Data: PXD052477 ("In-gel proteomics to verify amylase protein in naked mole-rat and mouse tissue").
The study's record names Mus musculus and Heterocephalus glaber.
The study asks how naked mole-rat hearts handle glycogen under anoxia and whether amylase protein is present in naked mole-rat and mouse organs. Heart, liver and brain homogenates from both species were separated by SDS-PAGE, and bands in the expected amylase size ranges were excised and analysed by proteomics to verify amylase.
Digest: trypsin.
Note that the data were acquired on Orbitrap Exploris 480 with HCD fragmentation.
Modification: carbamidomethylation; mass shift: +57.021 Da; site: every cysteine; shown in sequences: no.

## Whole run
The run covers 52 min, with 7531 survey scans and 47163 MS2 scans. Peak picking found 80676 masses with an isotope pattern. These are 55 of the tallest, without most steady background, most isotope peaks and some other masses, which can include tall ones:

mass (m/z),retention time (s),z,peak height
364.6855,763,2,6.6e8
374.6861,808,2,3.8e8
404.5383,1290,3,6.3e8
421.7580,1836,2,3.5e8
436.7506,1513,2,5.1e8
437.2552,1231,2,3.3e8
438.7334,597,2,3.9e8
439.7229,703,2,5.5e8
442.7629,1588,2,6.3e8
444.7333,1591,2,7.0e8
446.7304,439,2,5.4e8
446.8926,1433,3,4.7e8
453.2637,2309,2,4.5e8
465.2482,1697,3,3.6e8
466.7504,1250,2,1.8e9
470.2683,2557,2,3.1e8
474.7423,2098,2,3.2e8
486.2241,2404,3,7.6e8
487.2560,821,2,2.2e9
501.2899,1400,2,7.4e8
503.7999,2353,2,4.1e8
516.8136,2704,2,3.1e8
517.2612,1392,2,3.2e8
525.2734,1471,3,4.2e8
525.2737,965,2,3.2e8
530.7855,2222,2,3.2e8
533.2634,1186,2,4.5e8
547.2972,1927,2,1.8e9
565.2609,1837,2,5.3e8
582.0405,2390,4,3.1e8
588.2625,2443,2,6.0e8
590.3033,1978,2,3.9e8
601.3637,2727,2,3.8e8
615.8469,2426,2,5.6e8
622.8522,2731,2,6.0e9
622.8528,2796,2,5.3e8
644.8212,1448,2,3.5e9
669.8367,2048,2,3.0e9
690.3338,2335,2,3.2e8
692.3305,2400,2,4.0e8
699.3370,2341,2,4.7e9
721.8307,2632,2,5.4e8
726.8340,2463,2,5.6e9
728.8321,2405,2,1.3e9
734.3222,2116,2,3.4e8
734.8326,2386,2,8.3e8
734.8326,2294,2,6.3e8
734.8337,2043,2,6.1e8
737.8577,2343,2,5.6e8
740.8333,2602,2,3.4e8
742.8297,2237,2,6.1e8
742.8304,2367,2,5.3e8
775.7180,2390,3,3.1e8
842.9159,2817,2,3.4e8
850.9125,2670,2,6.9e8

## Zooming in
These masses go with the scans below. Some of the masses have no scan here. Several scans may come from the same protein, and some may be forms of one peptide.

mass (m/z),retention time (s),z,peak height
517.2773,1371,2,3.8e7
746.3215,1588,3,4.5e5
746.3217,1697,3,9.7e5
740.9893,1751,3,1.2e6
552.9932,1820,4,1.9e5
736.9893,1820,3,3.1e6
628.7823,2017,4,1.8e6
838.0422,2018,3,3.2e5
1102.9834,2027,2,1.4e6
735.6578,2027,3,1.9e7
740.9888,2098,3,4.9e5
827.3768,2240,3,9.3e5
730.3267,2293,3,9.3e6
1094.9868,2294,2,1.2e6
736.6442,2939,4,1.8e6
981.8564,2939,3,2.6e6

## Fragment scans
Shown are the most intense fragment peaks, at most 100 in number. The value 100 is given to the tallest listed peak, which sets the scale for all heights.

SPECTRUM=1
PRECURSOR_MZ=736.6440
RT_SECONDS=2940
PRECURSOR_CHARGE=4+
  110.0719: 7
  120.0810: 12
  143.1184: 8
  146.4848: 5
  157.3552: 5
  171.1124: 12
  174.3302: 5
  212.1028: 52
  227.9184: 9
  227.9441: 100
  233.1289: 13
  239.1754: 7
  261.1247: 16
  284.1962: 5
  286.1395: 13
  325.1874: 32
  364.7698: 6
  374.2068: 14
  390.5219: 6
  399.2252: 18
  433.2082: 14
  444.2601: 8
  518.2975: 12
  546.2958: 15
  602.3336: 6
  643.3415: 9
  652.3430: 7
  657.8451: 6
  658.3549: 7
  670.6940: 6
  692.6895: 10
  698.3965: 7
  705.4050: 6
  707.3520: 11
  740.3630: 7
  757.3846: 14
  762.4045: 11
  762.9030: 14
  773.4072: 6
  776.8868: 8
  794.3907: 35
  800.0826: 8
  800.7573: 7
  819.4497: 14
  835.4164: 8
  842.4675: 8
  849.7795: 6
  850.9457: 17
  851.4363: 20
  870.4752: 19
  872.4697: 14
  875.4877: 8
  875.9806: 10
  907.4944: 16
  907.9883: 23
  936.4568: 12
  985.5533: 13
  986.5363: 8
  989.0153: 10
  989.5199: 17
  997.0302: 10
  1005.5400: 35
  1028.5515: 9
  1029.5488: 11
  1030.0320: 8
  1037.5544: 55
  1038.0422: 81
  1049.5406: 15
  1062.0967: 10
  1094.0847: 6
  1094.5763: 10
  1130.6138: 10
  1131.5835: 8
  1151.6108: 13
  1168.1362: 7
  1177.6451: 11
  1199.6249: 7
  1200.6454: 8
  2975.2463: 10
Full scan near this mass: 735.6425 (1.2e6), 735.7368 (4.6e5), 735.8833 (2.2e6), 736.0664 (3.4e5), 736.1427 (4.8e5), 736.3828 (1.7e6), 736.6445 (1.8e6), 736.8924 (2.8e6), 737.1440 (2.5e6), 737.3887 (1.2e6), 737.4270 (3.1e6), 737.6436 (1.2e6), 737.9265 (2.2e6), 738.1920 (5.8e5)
Putative peptide: LGLDFPNLPYLIDGTHKLTQSNAIM[Oxidation]R (confident)
Protein: Glutathione S-transferase (LOC101707238, A0AAX6PKH4, Heterocephalus glaber)
Marked peaks: 110.0719 imm(H), 120.0810 imm(F), 143.1184 a2, 171.1124 b2, 284.1962 b3, 286.1395 int GLD, 325.1874 int PNL, 374.2068 int LPY, 399.2252 b4, 433.2082 int GLDF, 518.2975 a5, 546.2958 b5, 643.3415 b6, 657.8451 y11 2+, 707.3520 y6, 740.3630 b7-NH3, 757.3846 b7, 762.4045 y14-CH4SO 2+, 762.9030 y14-CH4SO 2+ M+1, 794.3907 y14 2+, 800.0826 y21 3+, 835.4164 y7, 850.9457 y15 2+, 870.4752 b8, 875.4877 y16-CH4SO 2+, 907.4944 y16 2+, 907.9883 y16 2+ M+1, 936.4568 y8, 989.0153 y17 2+, 989.5199 y17 2+ M+1, 1005.5400 y18-CH4SO 2+, 1028.5515 y18-H2O 2+, 1037.5544 y18 2+, 1049.5406 y9, 1094.0847 y19 2+, 1177.6451 y10, 1199.6249 y21 2+

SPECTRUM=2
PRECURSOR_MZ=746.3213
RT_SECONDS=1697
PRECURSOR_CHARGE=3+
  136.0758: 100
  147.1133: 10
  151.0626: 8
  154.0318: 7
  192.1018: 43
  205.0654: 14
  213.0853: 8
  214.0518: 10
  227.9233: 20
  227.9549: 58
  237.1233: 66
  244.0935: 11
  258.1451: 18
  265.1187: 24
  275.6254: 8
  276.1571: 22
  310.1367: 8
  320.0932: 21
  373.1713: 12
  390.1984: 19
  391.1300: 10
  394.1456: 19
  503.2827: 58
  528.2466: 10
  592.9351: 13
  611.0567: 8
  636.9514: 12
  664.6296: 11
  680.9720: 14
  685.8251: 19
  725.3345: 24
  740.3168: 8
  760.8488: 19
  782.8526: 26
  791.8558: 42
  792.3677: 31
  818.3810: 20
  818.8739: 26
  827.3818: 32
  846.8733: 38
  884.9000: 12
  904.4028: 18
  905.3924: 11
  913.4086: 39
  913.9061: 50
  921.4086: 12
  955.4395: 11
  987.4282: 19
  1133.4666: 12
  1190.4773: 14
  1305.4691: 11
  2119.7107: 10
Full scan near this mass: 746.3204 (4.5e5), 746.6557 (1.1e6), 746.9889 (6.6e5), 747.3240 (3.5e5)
Putative peptide: YTM[Oxidation]GDAPDYDRSQW[Dioxidation]LNEK (likely)
Protein: Glutathione S-transferase (LOC101707238, A0AAX6PKH4, Heterocephalus glaber), if the peptide is right
Marked peaks: 136.0758 imm(Y), 147.1133 y1, 205.0654 int M[Oxidation]G, 237.1233 a2, 244.0935 int NE, 258.1451 y2-H2O, 265.1187 b2, 276.1571 y2, 320.0932 int M[Oxidation]GD, 373.1713 y3-NH3, 390.1984 y3, 391.1300 int M[Oxidation]GDA, 394.1456 b3-H2O, 503.2827 y4, 685.8251 y10 2+, 740.3168 prec-H2O 3+, 782.8526 y12-H2O 2+, 791.8558 y12 2+, 818.3810 y13-H2O 2+, 818.8739 y13-NH3 2+, 827.3818 y13 2+, 884.9000 y14 2+, 904.4028 y15-H2O 2+, 913.4086 y15 2+, 913.9061 y15 2+ M+1

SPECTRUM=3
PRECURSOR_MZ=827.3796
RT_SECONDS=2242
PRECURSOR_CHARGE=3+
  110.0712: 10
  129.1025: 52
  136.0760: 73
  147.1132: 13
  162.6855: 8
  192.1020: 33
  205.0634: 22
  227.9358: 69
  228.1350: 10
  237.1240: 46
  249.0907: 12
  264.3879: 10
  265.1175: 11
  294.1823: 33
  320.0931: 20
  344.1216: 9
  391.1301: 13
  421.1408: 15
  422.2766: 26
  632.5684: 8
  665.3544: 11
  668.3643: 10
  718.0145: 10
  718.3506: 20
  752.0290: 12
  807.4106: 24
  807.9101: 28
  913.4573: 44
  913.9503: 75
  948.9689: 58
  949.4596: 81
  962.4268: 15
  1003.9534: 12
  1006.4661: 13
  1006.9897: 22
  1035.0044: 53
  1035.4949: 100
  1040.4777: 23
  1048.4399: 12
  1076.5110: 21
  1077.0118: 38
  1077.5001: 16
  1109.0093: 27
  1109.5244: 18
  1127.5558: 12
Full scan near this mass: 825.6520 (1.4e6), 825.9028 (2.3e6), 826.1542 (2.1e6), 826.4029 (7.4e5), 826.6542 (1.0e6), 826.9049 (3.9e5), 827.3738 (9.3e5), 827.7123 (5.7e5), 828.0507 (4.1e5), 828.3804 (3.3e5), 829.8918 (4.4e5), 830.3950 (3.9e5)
Putative peptide: YTM[Oxidation]GDAPDYDRSQWLNEKFK (confident)
Protein: Glutathione S-transferase (LOC101707238, A0AAX6PKH4, Heterocephalus glaber)
Marked peaks: 129.1025 y1-H2O, 136.0760 imm(Y), 147.1132 y1, 237.1240 a2, 265.1175 b2, 294.1823 y2, 320.0931 int M[Oxidation]GD, 391.1301 int M[Oxidation]GDA, 421.1408 int TM[Oxidation]GD, 422.2766 y3, 665.3544 y5, 668.3643 y10 2+, 807.4106 y12 2+, 807.9101 y12 2+ M+1, 913.4573 y14 2+, 948.9689 y15 2+, 1035.0044 y17 2+

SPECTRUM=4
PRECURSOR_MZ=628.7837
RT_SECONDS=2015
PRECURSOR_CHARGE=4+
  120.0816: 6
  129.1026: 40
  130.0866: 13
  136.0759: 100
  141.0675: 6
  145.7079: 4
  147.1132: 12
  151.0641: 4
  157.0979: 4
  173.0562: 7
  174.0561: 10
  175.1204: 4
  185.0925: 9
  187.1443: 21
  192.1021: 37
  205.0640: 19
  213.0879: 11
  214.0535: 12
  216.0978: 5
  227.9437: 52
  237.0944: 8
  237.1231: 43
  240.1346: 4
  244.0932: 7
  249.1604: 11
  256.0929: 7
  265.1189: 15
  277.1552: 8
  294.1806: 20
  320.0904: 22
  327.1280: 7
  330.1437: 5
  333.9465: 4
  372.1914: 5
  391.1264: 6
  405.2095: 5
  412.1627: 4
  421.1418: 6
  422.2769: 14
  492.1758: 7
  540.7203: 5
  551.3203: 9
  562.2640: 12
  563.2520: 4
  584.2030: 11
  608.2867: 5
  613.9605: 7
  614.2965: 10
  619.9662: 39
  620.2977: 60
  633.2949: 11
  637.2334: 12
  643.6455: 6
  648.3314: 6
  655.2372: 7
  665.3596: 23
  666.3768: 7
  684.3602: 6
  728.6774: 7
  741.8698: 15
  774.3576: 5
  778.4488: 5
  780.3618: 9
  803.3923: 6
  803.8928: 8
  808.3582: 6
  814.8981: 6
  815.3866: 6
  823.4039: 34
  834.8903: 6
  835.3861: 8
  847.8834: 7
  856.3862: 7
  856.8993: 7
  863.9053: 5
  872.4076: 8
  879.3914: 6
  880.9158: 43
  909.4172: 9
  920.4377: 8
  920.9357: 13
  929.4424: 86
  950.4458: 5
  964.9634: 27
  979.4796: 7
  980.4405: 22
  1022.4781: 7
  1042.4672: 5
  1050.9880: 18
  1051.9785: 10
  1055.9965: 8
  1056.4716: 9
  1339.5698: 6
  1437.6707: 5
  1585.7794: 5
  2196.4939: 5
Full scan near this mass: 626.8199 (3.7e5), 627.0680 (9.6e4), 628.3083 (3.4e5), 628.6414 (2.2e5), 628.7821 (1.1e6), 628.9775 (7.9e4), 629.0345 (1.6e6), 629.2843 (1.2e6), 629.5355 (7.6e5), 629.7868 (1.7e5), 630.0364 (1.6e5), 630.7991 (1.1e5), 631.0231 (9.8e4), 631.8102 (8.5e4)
Against scan 3, this peptide measures about 31.99 Da heavier. Shared peaks include scan 3's b2, y1, y2, y3 and y5. Moved by the same mass, divided by the ion's charge: scan 3's y10 2+ to 684.3602, y12 2+ to 823.4039, y14 2+ to 929.4424, y15 2+ to 964.9634, y17 2+ to 1050.9880.
Putative peptide: YTM[Oxidation]GDAPDYDRSQW[Dioxidation]LNEKFK (probable)
Protein: Glutathione S-transferase (LOC101707238, A0AAX6PKH4, Heterocephalus glaber)
Marked peaks: 120.0816 imm(F), 129.1026 y1-H2O, 130.0866 y1-NH3, 136.0759 imm(Y), 147.1132 y1, 173.0562 int GD, 185.0925 int PD-CO, 205.0640 int M[Oxidation]G, 213.0879 int PD, 216.0978 int SQ, 237.1231 a2, 244.0932 int NE, 265.1189 b2, 277.1552 y2-NH3, 294.1806 y2, 320.0904 int M[Oxidation]GD, 372.1914 int NEK, 391.1264 int M[Oxidation]GDA, 421.1418 int TM[Oxidation]GD, 422.2769 y3, 551.3203 y4, 584.2030 b5, 619.9662 y14 3+, 620.2977 y14 3+ M+1, 637.2334 b6-H2O, 643.6455 y15 3+, 648.3314 y5-NH3, 655.2372 b6, 665.3596 y5, 684.3602 y10 2+, 741.8698 y11 2+, 778.4488 y6, 814.8981 y12-NH3 2+, 823.4039 y12 2+, 872.4076 y13-NH3 2+, 880.9158 y13 2+, 920.4377 y14-H2O 2+, 920.9357 y14-NH3 2+, 929.4424 y14 2+, 964.9634 y15 2+, 979.4796 y7-NH3, 1022.4781 y16 2+, 1042.4672 y17-NH3 2+, 1050.9880 y17 2+

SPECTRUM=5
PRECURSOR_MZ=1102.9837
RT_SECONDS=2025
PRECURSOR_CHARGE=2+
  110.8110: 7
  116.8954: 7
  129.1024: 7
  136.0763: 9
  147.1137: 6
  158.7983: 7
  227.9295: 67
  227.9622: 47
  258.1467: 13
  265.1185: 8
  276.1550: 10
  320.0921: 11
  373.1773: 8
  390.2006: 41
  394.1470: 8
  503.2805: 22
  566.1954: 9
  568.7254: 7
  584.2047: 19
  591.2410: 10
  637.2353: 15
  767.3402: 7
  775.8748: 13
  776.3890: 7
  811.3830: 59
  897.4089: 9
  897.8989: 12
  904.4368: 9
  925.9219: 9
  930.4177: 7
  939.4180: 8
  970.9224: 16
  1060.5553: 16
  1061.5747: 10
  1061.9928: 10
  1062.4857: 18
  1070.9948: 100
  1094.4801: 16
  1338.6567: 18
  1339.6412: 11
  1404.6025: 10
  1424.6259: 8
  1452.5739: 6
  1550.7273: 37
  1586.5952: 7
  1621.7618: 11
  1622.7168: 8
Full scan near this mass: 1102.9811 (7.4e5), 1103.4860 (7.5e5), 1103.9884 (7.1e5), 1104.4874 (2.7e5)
Compared with scan 3, the neutral mass is about 275.16 Da lighter. The peaks in common include scan 3's b2 and y1. Moved by the same mass, divided by the ion's charge: scan 3's y5 to 390.2006 (y3 here), y14 2+ to 775.8748 (y12 2+ here), y15 2+ to 811.3830 (y13 2+ here), y17 2+ to 897.4089 (y15 2+ here).
Putative peptide: YTM[Oxidation]GDAPDYDRSQWLNEK (confident)
Protein: Glutathione S-transferase (LOC101707238, A0AAX6PKH4, Heterocephalus glaber)
Marked peaks: 129.1024 y1-H2O, 136.0763 imm(Y), 147.1137 y1, 258.1467 y2-H2O, 265.1185 b2, 276.1550 y2, 320.0921 int M[Oxidation]GD, 373.1773 y3-NH3, 390.2006 y3, 394.1470 b3-H2O, 503.2805 y4, 566.1954 b5-H2O, 584.2047 b5, 591.2410 b6-CH4SO, 637.2353 b6-H2O, 767.3402 y12-NH3 2+, 775.8748 y12 2+, 811.3830 y13 2+, 897.4089 y15 2+, 904.4368 y7, 970.9224 y16 2+, 1060.5553 y8, 1094.4801 prec-NH3 2+, 1338.6567 y10, 1550.7273 y12, 1621.7618 y13

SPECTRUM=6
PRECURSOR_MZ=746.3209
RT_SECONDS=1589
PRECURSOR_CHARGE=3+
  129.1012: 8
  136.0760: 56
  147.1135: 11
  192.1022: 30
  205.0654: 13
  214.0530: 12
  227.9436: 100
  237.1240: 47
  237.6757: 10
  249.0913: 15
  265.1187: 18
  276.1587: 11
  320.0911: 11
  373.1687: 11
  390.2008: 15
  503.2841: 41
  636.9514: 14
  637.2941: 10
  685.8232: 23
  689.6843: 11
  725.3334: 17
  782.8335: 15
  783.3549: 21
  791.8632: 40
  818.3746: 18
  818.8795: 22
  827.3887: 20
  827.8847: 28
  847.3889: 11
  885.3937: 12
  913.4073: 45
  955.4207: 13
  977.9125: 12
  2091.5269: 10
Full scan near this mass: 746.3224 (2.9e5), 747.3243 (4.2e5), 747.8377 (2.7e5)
Compared with scan 5, the neutral mass is about 31.99 Da heavier. The peaks in common include scan 5's b2, y1, y2, y3 and y4. Moved by the same mass, divided by the ion's charge: that scan's y12 2+ to 791.8632, y13 2+ to 827.3887, y15 2+ to 913.4073.
Putative peptide: YTM[Oxidation]GDAPDYDRSQW[Dioxidation]LNEK (likely)
Protein: Glutathione S-transferase (LOC101707238, A0AAX6PKH4, Heterocephalus glaber), if the peptide is right
Marked peaks: 129.1012 y1-H2O, 136.0760 imm(Y), 147.1135 y1, 205.0654 int M[Oxidation]G, 237.1240 a2, 249.0913 int TM[Oxidation], 265.1187 b2, 276.1587 y2, 320.0911 int M[Oxidation]GD, 390.2008 y3, 503.2841 y4, 685.8232 y10 2+, 783.3549 y12-NH3 2+, 791.8632 y12 2+, 818.3746 y13-H2O 2+, 818.8795 y13-H2O 2+ M+1, 827.3887 y13 2+, 827.8847 y13 2+ M+1, 913.4073 y15 2+, 977.9125 y16-H2O 2+

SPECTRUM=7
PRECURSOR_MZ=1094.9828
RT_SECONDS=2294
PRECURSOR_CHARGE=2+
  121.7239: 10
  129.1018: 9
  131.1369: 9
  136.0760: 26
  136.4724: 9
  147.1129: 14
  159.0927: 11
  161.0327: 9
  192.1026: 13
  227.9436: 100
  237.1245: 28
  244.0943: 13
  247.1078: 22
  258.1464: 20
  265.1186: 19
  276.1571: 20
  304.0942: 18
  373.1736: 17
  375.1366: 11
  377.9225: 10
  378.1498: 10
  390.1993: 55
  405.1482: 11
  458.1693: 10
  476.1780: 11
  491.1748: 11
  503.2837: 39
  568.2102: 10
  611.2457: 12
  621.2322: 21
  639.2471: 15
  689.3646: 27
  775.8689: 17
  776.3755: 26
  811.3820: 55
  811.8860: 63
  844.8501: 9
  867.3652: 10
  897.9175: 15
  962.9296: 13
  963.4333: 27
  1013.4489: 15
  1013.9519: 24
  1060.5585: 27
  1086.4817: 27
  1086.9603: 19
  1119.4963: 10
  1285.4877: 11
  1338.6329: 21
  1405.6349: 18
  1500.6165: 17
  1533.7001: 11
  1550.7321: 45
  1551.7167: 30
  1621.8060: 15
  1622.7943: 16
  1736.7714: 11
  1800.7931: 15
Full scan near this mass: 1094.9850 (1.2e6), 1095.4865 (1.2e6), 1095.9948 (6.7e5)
Relative to scan 5, the neutral mass is about 16.00 Da lighter. The peaks in common include scan 5's y2, y3, y4, y8, y10, y12, y12 2+ and y13 2+. Shifted by that mass, divided by the ion's charge: scan 5's b5 to 568.2102, y16 2+ to 962.9296.
Putative peptide: YTMGDAPDYDRSQWLNEK (confident)
Protein: Glutathione S-transferase (LOC101707238, A0AAX6PKH4, Heterocephalus glaber)
Marked peaks: 129.1018 y1-H2O, 136.0760 imm(Y), 147.1129 y1, 159.0927 imm(W), 237.1245 a2, 244.0943 int NE, 247.1078 b2-H2O, 258.1464 y2-H2O, 265.1186 b2, 276.1571 y2, 304.0942 int MGD, 373.1736 y3-NH3, 375.1366 int MGDA, 378.1498 b3-H2O, 390.1993 y3, 405.1482 int TMGD, 491.1748 int PDYD, 503.2837 y4, 568.2102 b5, 621.2322 b6-H2O, 639.2471 b6, 689.3646 y5, 775.8689 y12 2+, 776.3755 y12 2+ M+1, 811.3820 y13 2+, 811.8860 y13 2+ M+1, 962.9296 y16 2+, 963.4333 y16 2+ M+1, 1013.4489 y17 2+, 1013.9519 y17 2+ M+1, 1060.5585 y8, 1086.4817 prec-NH3 2+, 1338.6329 y10, 1500.6165 b13, 1533.7001 y12-NH3, 1550.7321 y12, 1736.7714 y14

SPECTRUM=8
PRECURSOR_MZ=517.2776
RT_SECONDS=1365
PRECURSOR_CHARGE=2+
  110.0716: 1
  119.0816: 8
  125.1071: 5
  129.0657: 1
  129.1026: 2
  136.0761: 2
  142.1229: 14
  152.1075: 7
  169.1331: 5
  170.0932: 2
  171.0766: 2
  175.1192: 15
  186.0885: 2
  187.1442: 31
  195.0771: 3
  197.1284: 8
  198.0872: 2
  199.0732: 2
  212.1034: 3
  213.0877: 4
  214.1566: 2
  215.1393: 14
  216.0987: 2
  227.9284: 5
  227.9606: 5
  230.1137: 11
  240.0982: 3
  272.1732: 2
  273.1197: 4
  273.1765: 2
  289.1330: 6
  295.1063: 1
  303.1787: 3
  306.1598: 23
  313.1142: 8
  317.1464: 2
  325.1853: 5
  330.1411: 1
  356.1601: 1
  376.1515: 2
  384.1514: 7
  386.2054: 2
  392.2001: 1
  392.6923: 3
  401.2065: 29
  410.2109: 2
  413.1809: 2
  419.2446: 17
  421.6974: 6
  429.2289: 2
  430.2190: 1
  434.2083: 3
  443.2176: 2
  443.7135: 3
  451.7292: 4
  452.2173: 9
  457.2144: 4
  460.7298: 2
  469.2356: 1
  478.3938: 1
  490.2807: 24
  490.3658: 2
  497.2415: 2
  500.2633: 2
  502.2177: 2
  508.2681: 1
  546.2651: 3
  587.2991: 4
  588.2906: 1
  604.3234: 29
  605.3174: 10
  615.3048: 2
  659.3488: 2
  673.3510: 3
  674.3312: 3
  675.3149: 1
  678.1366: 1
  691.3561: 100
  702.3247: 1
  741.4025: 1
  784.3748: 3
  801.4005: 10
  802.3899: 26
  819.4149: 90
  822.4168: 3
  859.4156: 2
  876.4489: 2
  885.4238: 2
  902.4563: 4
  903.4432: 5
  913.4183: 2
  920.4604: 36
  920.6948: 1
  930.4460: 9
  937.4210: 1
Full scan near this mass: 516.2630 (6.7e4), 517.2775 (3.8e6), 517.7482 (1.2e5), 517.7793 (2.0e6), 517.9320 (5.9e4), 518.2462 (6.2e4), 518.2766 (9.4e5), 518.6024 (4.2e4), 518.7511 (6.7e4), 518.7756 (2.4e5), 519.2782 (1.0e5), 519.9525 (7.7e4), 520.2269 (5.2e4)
Putative peptide: LTQSNAIMR (confident)
Protein: Glutathione S-transferase (LOC101707238, A0AAX6PKH4, Heterocephalus glaber)
Marked peaks: 175.1192 y1, 186.0885 int NA, 187.1442 a2, 197.1284 b2-H2O, 198.0872 int QS-H2O, 212.1034 int TQ-H2O, 215.1393 b2, 216.0987 int QS, 230.1137 int TQ, 273.1197 int SNA, 289.1330 y2-NH3, 306.1598 y2, 317.1464 int TQS, 325.1853 b3-H2O, 330.1411 int QSN, 386.2054 int SNAI, 401.2065 y7-H2O 2+, 410.2109 y7 2+, 419.2446 y3, 451.7292 y8-H2O 2+, 452.2173 y8-NH3 2+, 460.7298 y8 2+, 490.2807 y4, 508.2681 prec-H2O 2+, 587.2991 y5-NH3, 604.3234 y5, 615.3048 b6, 673.3510 y6-H2O, 674.3312 y6-NH3, 691.3561 y6, 801.4005 y7-H2O, 802.3899 y7-NH3, 819.4149 y7, 902.4563 y8-H2O, 903.4432 y8-NH3, 920.4604 y8
Likely also present: PDYLGADQR, charge 2, m/z 517.75; its peaks: 213.0877 b2, 303.1787 y2, 376.1515 b3, 546.2651 y5, 659.3488 y6, 822.4168 y7

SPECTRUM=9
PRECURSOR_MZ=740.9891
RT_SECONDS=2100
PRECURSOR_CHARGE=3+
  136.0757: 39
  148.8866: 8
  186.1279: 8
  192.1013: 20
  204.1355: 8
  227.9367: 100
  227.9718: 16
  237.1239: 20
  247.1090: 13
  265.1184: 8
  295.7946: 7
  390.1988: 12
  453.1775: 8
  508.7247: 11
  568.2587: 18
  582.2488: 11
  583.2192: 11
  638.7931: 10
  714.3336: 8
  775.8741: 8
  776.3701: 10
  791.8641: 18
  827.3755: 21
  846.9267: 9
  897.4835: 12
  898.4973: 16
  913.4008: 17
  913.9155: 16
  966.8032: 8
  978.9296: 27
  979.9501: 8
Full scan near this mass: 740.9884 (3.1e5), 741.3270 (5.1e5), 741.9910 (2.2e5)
Putative peptide: YTMGDAPDYDRSQW[Dioxidation]LNEK (unlikely)
Protein: Glutathione S-transferase (LOC101707238, A0AAX6PKH4, Heterocephalus glaber), if the peptide is right
Marked peaks: 136.0757 imm(Y), 237.1239 a2, 247.1090 b2-H2O, 265.1184 b2, 390.1988 y3, 453.1775 b4, 791.8641 y12 2+, 827.3755 y13 2+, 913.4008 y15 2+, 978.9296 y16 2+

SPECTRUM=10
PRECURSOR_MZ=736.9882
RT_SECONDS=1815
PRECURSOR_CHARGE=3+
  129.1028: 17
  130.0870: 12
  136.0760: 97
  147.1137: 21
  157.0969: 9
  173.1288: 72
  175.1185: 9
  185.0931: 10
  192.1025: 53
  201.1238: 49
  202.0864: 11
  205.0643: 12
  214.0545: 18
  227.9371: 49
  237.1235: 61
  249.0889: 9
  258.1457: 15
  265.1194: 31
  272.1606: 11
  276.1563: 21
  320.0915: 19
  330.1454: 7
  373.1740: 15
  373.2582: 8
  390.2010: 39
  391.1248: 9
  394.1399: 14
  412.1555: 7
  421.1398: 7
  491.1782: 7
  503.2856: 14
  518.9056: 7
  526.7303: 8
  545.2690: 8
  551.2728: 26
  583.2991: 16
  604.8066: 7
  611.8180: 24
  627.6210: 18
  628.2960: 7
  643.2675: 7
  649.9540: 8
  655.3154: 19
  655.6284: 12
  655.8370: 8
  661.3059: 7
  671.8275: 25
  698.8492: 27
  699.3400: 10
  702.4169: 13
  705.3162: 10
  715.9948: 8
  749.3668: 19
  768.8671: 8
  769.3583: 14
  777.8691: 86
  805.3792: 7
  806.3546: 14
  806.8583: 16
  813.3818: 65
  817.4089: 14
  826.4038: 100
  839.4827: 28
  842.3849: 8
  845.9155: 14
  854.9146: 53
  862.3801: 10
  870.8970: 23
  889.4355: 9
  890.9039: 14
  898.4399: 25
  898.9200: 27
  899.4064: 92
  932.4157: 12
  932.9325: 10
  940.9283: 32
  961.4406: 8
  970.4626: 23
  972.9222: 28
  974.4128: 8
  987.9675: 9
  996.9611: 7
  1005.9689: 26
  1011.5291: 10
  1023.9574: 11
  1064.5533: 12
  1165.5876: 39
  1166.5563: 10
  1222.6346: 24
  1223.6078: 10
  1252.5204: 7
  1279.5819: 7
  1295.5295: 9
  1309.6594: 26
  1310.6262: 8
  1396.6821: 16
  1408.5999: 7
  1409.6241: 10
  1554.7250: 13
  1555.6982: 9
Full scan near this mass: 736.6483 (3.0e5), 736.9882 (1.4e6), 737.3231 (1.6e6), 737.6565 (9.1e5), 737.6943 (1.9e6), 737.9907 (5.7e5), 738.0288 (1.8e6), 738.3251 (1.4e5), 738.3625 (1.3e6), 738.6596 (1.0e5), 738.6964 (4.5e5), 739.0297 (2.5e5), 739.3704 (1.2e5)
Compared with scan 5, this peptide measures about 3.99 Da heavier. Recurring here: scan 5's b2, y1, y2, y3 and y4. Moved by the same mass, divided by the ion's charge: scan 5's y8 to 1064.5533, y12 to 1554.7250, y12 2+ to 777.8691, y13 2+ to 813.3818, y15 2+ to 899.4064.
Putative peptide: YTM[Oxidation]GDAPDYDRSQW[Trp->Kynurenin]LNEK (probable)
Protein: Glutathione S-transferase (LOC101707238, A0AAX6PKH4, Heterocephalus glaber)
Marked peaks: 129.1028 y1-H2O, 130.0870 y1-NH3, 136.0760 imm(Y), 147.1137 y1, 237.1235 a2, 258.1457 y2-H2O, 265.1194 b2, 276.1563 y2, 320.0915 int M[Oxidation]GD, 373.1740 y3-NH3, 390.2010 y3, 394.1399 b3-H2O, 412.1555 b3, 421.1398 int TM[Oxidation]GD, 491.1782 int PDYD, 503.2856 y4, 671.8275 y10 2+, 768.8671 y12-H2O 2+, 769.3583 y12-NH3 2+, 777.8691 y12 2+, 813.3818 y13 2+, 862.3801 y14-NH3 2+, 870.8970 y14 2+, 890.9039 y15-NH3 2+, 899.4064 y15 2+, 940.9283 y16-CH4SO 2+, 972.9222 y16 2+, 1064.5533 y8, 1554.7250 y12

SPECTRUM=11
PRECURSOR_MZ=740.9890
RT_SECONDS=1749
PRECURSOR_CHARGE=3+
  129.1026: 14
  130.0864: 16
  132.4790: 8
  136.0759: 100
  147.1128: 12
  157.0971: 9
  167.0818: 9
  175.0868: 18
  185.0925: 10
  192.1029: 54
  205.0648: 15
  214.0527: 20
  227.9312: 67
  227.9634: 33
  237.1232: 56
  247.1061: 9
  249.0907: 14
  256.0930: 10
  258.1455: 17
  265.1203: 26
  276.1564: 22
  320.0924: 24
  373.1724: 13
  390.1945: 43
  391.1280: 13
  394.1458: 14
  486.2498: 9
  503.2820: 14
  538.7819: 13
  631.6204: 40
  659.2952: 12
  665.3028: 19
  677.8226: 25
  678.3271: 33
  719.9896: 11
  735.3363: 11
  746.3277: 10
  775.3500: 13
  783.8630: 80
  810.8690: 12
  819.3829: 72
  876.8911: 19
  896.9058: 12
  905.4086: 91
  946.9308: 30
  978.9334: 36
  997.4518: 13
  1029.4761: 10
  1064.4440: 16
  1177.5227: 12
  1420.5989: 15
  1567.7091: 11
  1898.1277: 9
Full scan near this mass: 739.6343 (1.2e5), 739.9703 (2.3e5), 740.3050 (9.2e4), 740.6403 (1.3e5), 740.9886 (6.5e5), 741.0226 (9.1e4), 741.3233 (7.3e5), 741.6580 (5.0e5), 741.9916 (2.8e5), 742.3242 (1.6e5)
Compared with scan 5, this peptide measures about 15.99 Da heavier. The peaks in common include scan 5's b2, y1, y2, y3 and y4. Shifted by that mass, divided by the ion's charge: scan 5's y12 2+ to 783.8630, y13 2+ to 819.3829, y15 2+ to 905.4086, y16 2+ to 978.9334.
Putative peptide: YTM[Oxidation]GDAPDYDRSQW[Oxidation]LNEK (likely)
Protein: Glutathione S-transferase (LOC101707238, A0AAX6PKH4, Heterocephalus glaber), if the peptide is right
Marked peaks: 129.1026 y1-H2O, 130.0864 y1-NH3, 136.0759 imm(Y), 147.1128 y1, 205.0648 int M[Oxidation]G, 237.1232 a2, 247.1061 b2-H2O, 249.0907 int TM[Oxidation], 258.1455 y2-H2O, 265.1203 b2, 276.1564 y2, 320.0924 int M[Oxidation]GD, 373.1724 y3-NH3, 390.1945 y3, 391.1280 int M[Oxidation]GDA, 394.1458 b3-H2O, 486.2498 y4-NH3, 503.2820 y4, 538.7819 y8 2+, 677.8226 y10 2+, 678.3271 y10 2+ M+1, 735.3363 y11 2+, 775.3500 y12-NH3 2+, 783.8630 y12 2+, 810.8690 y13-NH3 2+, 819.3829 y13 2+, 876.8911 y14 2+, 896.9058 y15-NH3 2+, 905.4086 y15 2+, 946.9308 y16-CH4SO 2+, 978.9334 y16 2+

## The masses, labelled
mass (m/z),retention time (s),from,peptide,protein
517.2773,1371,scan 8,LTQSNAIMR,Glutathione S-transferase (A0AAX6PKH4)
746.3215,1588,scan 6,YTM[Oxidation]GDAPDYDRSQW[Dioxidation]LNEK (uncertain),"Glutathione S-transferase (A0AAX6PKH4), if the peptide is right"
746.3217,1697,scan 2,YTM[Oxidation]GDAPDYDRSQW[Dioxidation]LNEK (uncertain),"Glutathione S-transferase (A0AAX6PKH4), if the peptide is right"
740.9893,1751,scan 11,YTM[Oxidation]GDAPDYDRSQW[Oxidation]LNEK (uncertain),"Glutathione S-transferase (A0AAX6PKH4), if the peptide is right"
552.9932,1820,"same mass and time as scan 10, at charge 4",YTM[Oxidation]GDAPDYDRSQW[Trp->Kynurenin]LNEK,Glutathione S-transferase (A0AAX6PKH4)
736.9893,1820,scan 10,YTM[Oxidation]GDAPDYDRSQW[Trp->Kynurenin]LNEK,Glutathione S-transferase (A0AAX6PKH4)
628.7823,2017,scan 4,YTM[Oxidation]GDAPDYDRSQW[Dioxidation]LNEKFK,Glutathione S-transferase (A0AAX6PKH4)
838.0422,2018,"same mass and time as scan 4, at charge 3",YTM[Oxidation]GDAPDYDRSQW[Dioxidation]LNEKFK,Glutathione S-transferase (A0AAX6PKH4)
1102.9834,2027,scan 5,YTM[Oxidation]GDAPDYDRSQWLNEK,Glutathione S-transferase (A0AAX6PKH4)
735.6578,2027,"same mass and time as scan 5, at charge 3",YTM[Oxidation]GDAPDYDRSQWLNEK,Glutathione S-transferase (A0AAX6PKH4)
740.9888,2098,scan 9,YTMGDAPDYDRSQW[Dioxidation]LNEK (only a guess),"Glutathione S-transferase (A0AAX6PKH4), if the peptide is right"
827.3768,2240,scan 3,YTM[Oxidation]GDAPDYDRSQWLNEKFK,Glutathione S-transferase (A0AAX6PKH4)
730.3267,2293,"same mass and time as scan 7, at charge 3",YTMGDAPDYDRSQWLNEK,Glutathione S-transferase (A0AAX6PKH4)
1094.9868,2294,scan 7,YTMGDAPDYDRSQWLNEK,Glutathione S-transferase (A0AAX6PKH4)
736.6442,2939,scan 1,LGLDFPNLPYLIDGTHKLTQSNAIM[Oxidation]R,Glutathione S-transferase (A0AAX6PKH4)
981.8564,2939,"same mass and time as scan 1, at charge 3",LGLDFPNLPYLIDGTHKLTQSNAIM[Oxidation]R,Glutathione S-transferase (A0AAX6PKH4)

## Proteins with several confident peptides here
- Scans 1, 3, 4, 5, 7, 8 and 10: 4 peptides of Glutathione S-transferase (LOC101707238, A0AAX6PKH4, Heterocephalus glaber). These scans cover residues 33-78 of its 218 residues. Scans 2, 6, 9 and 11 may belong here too.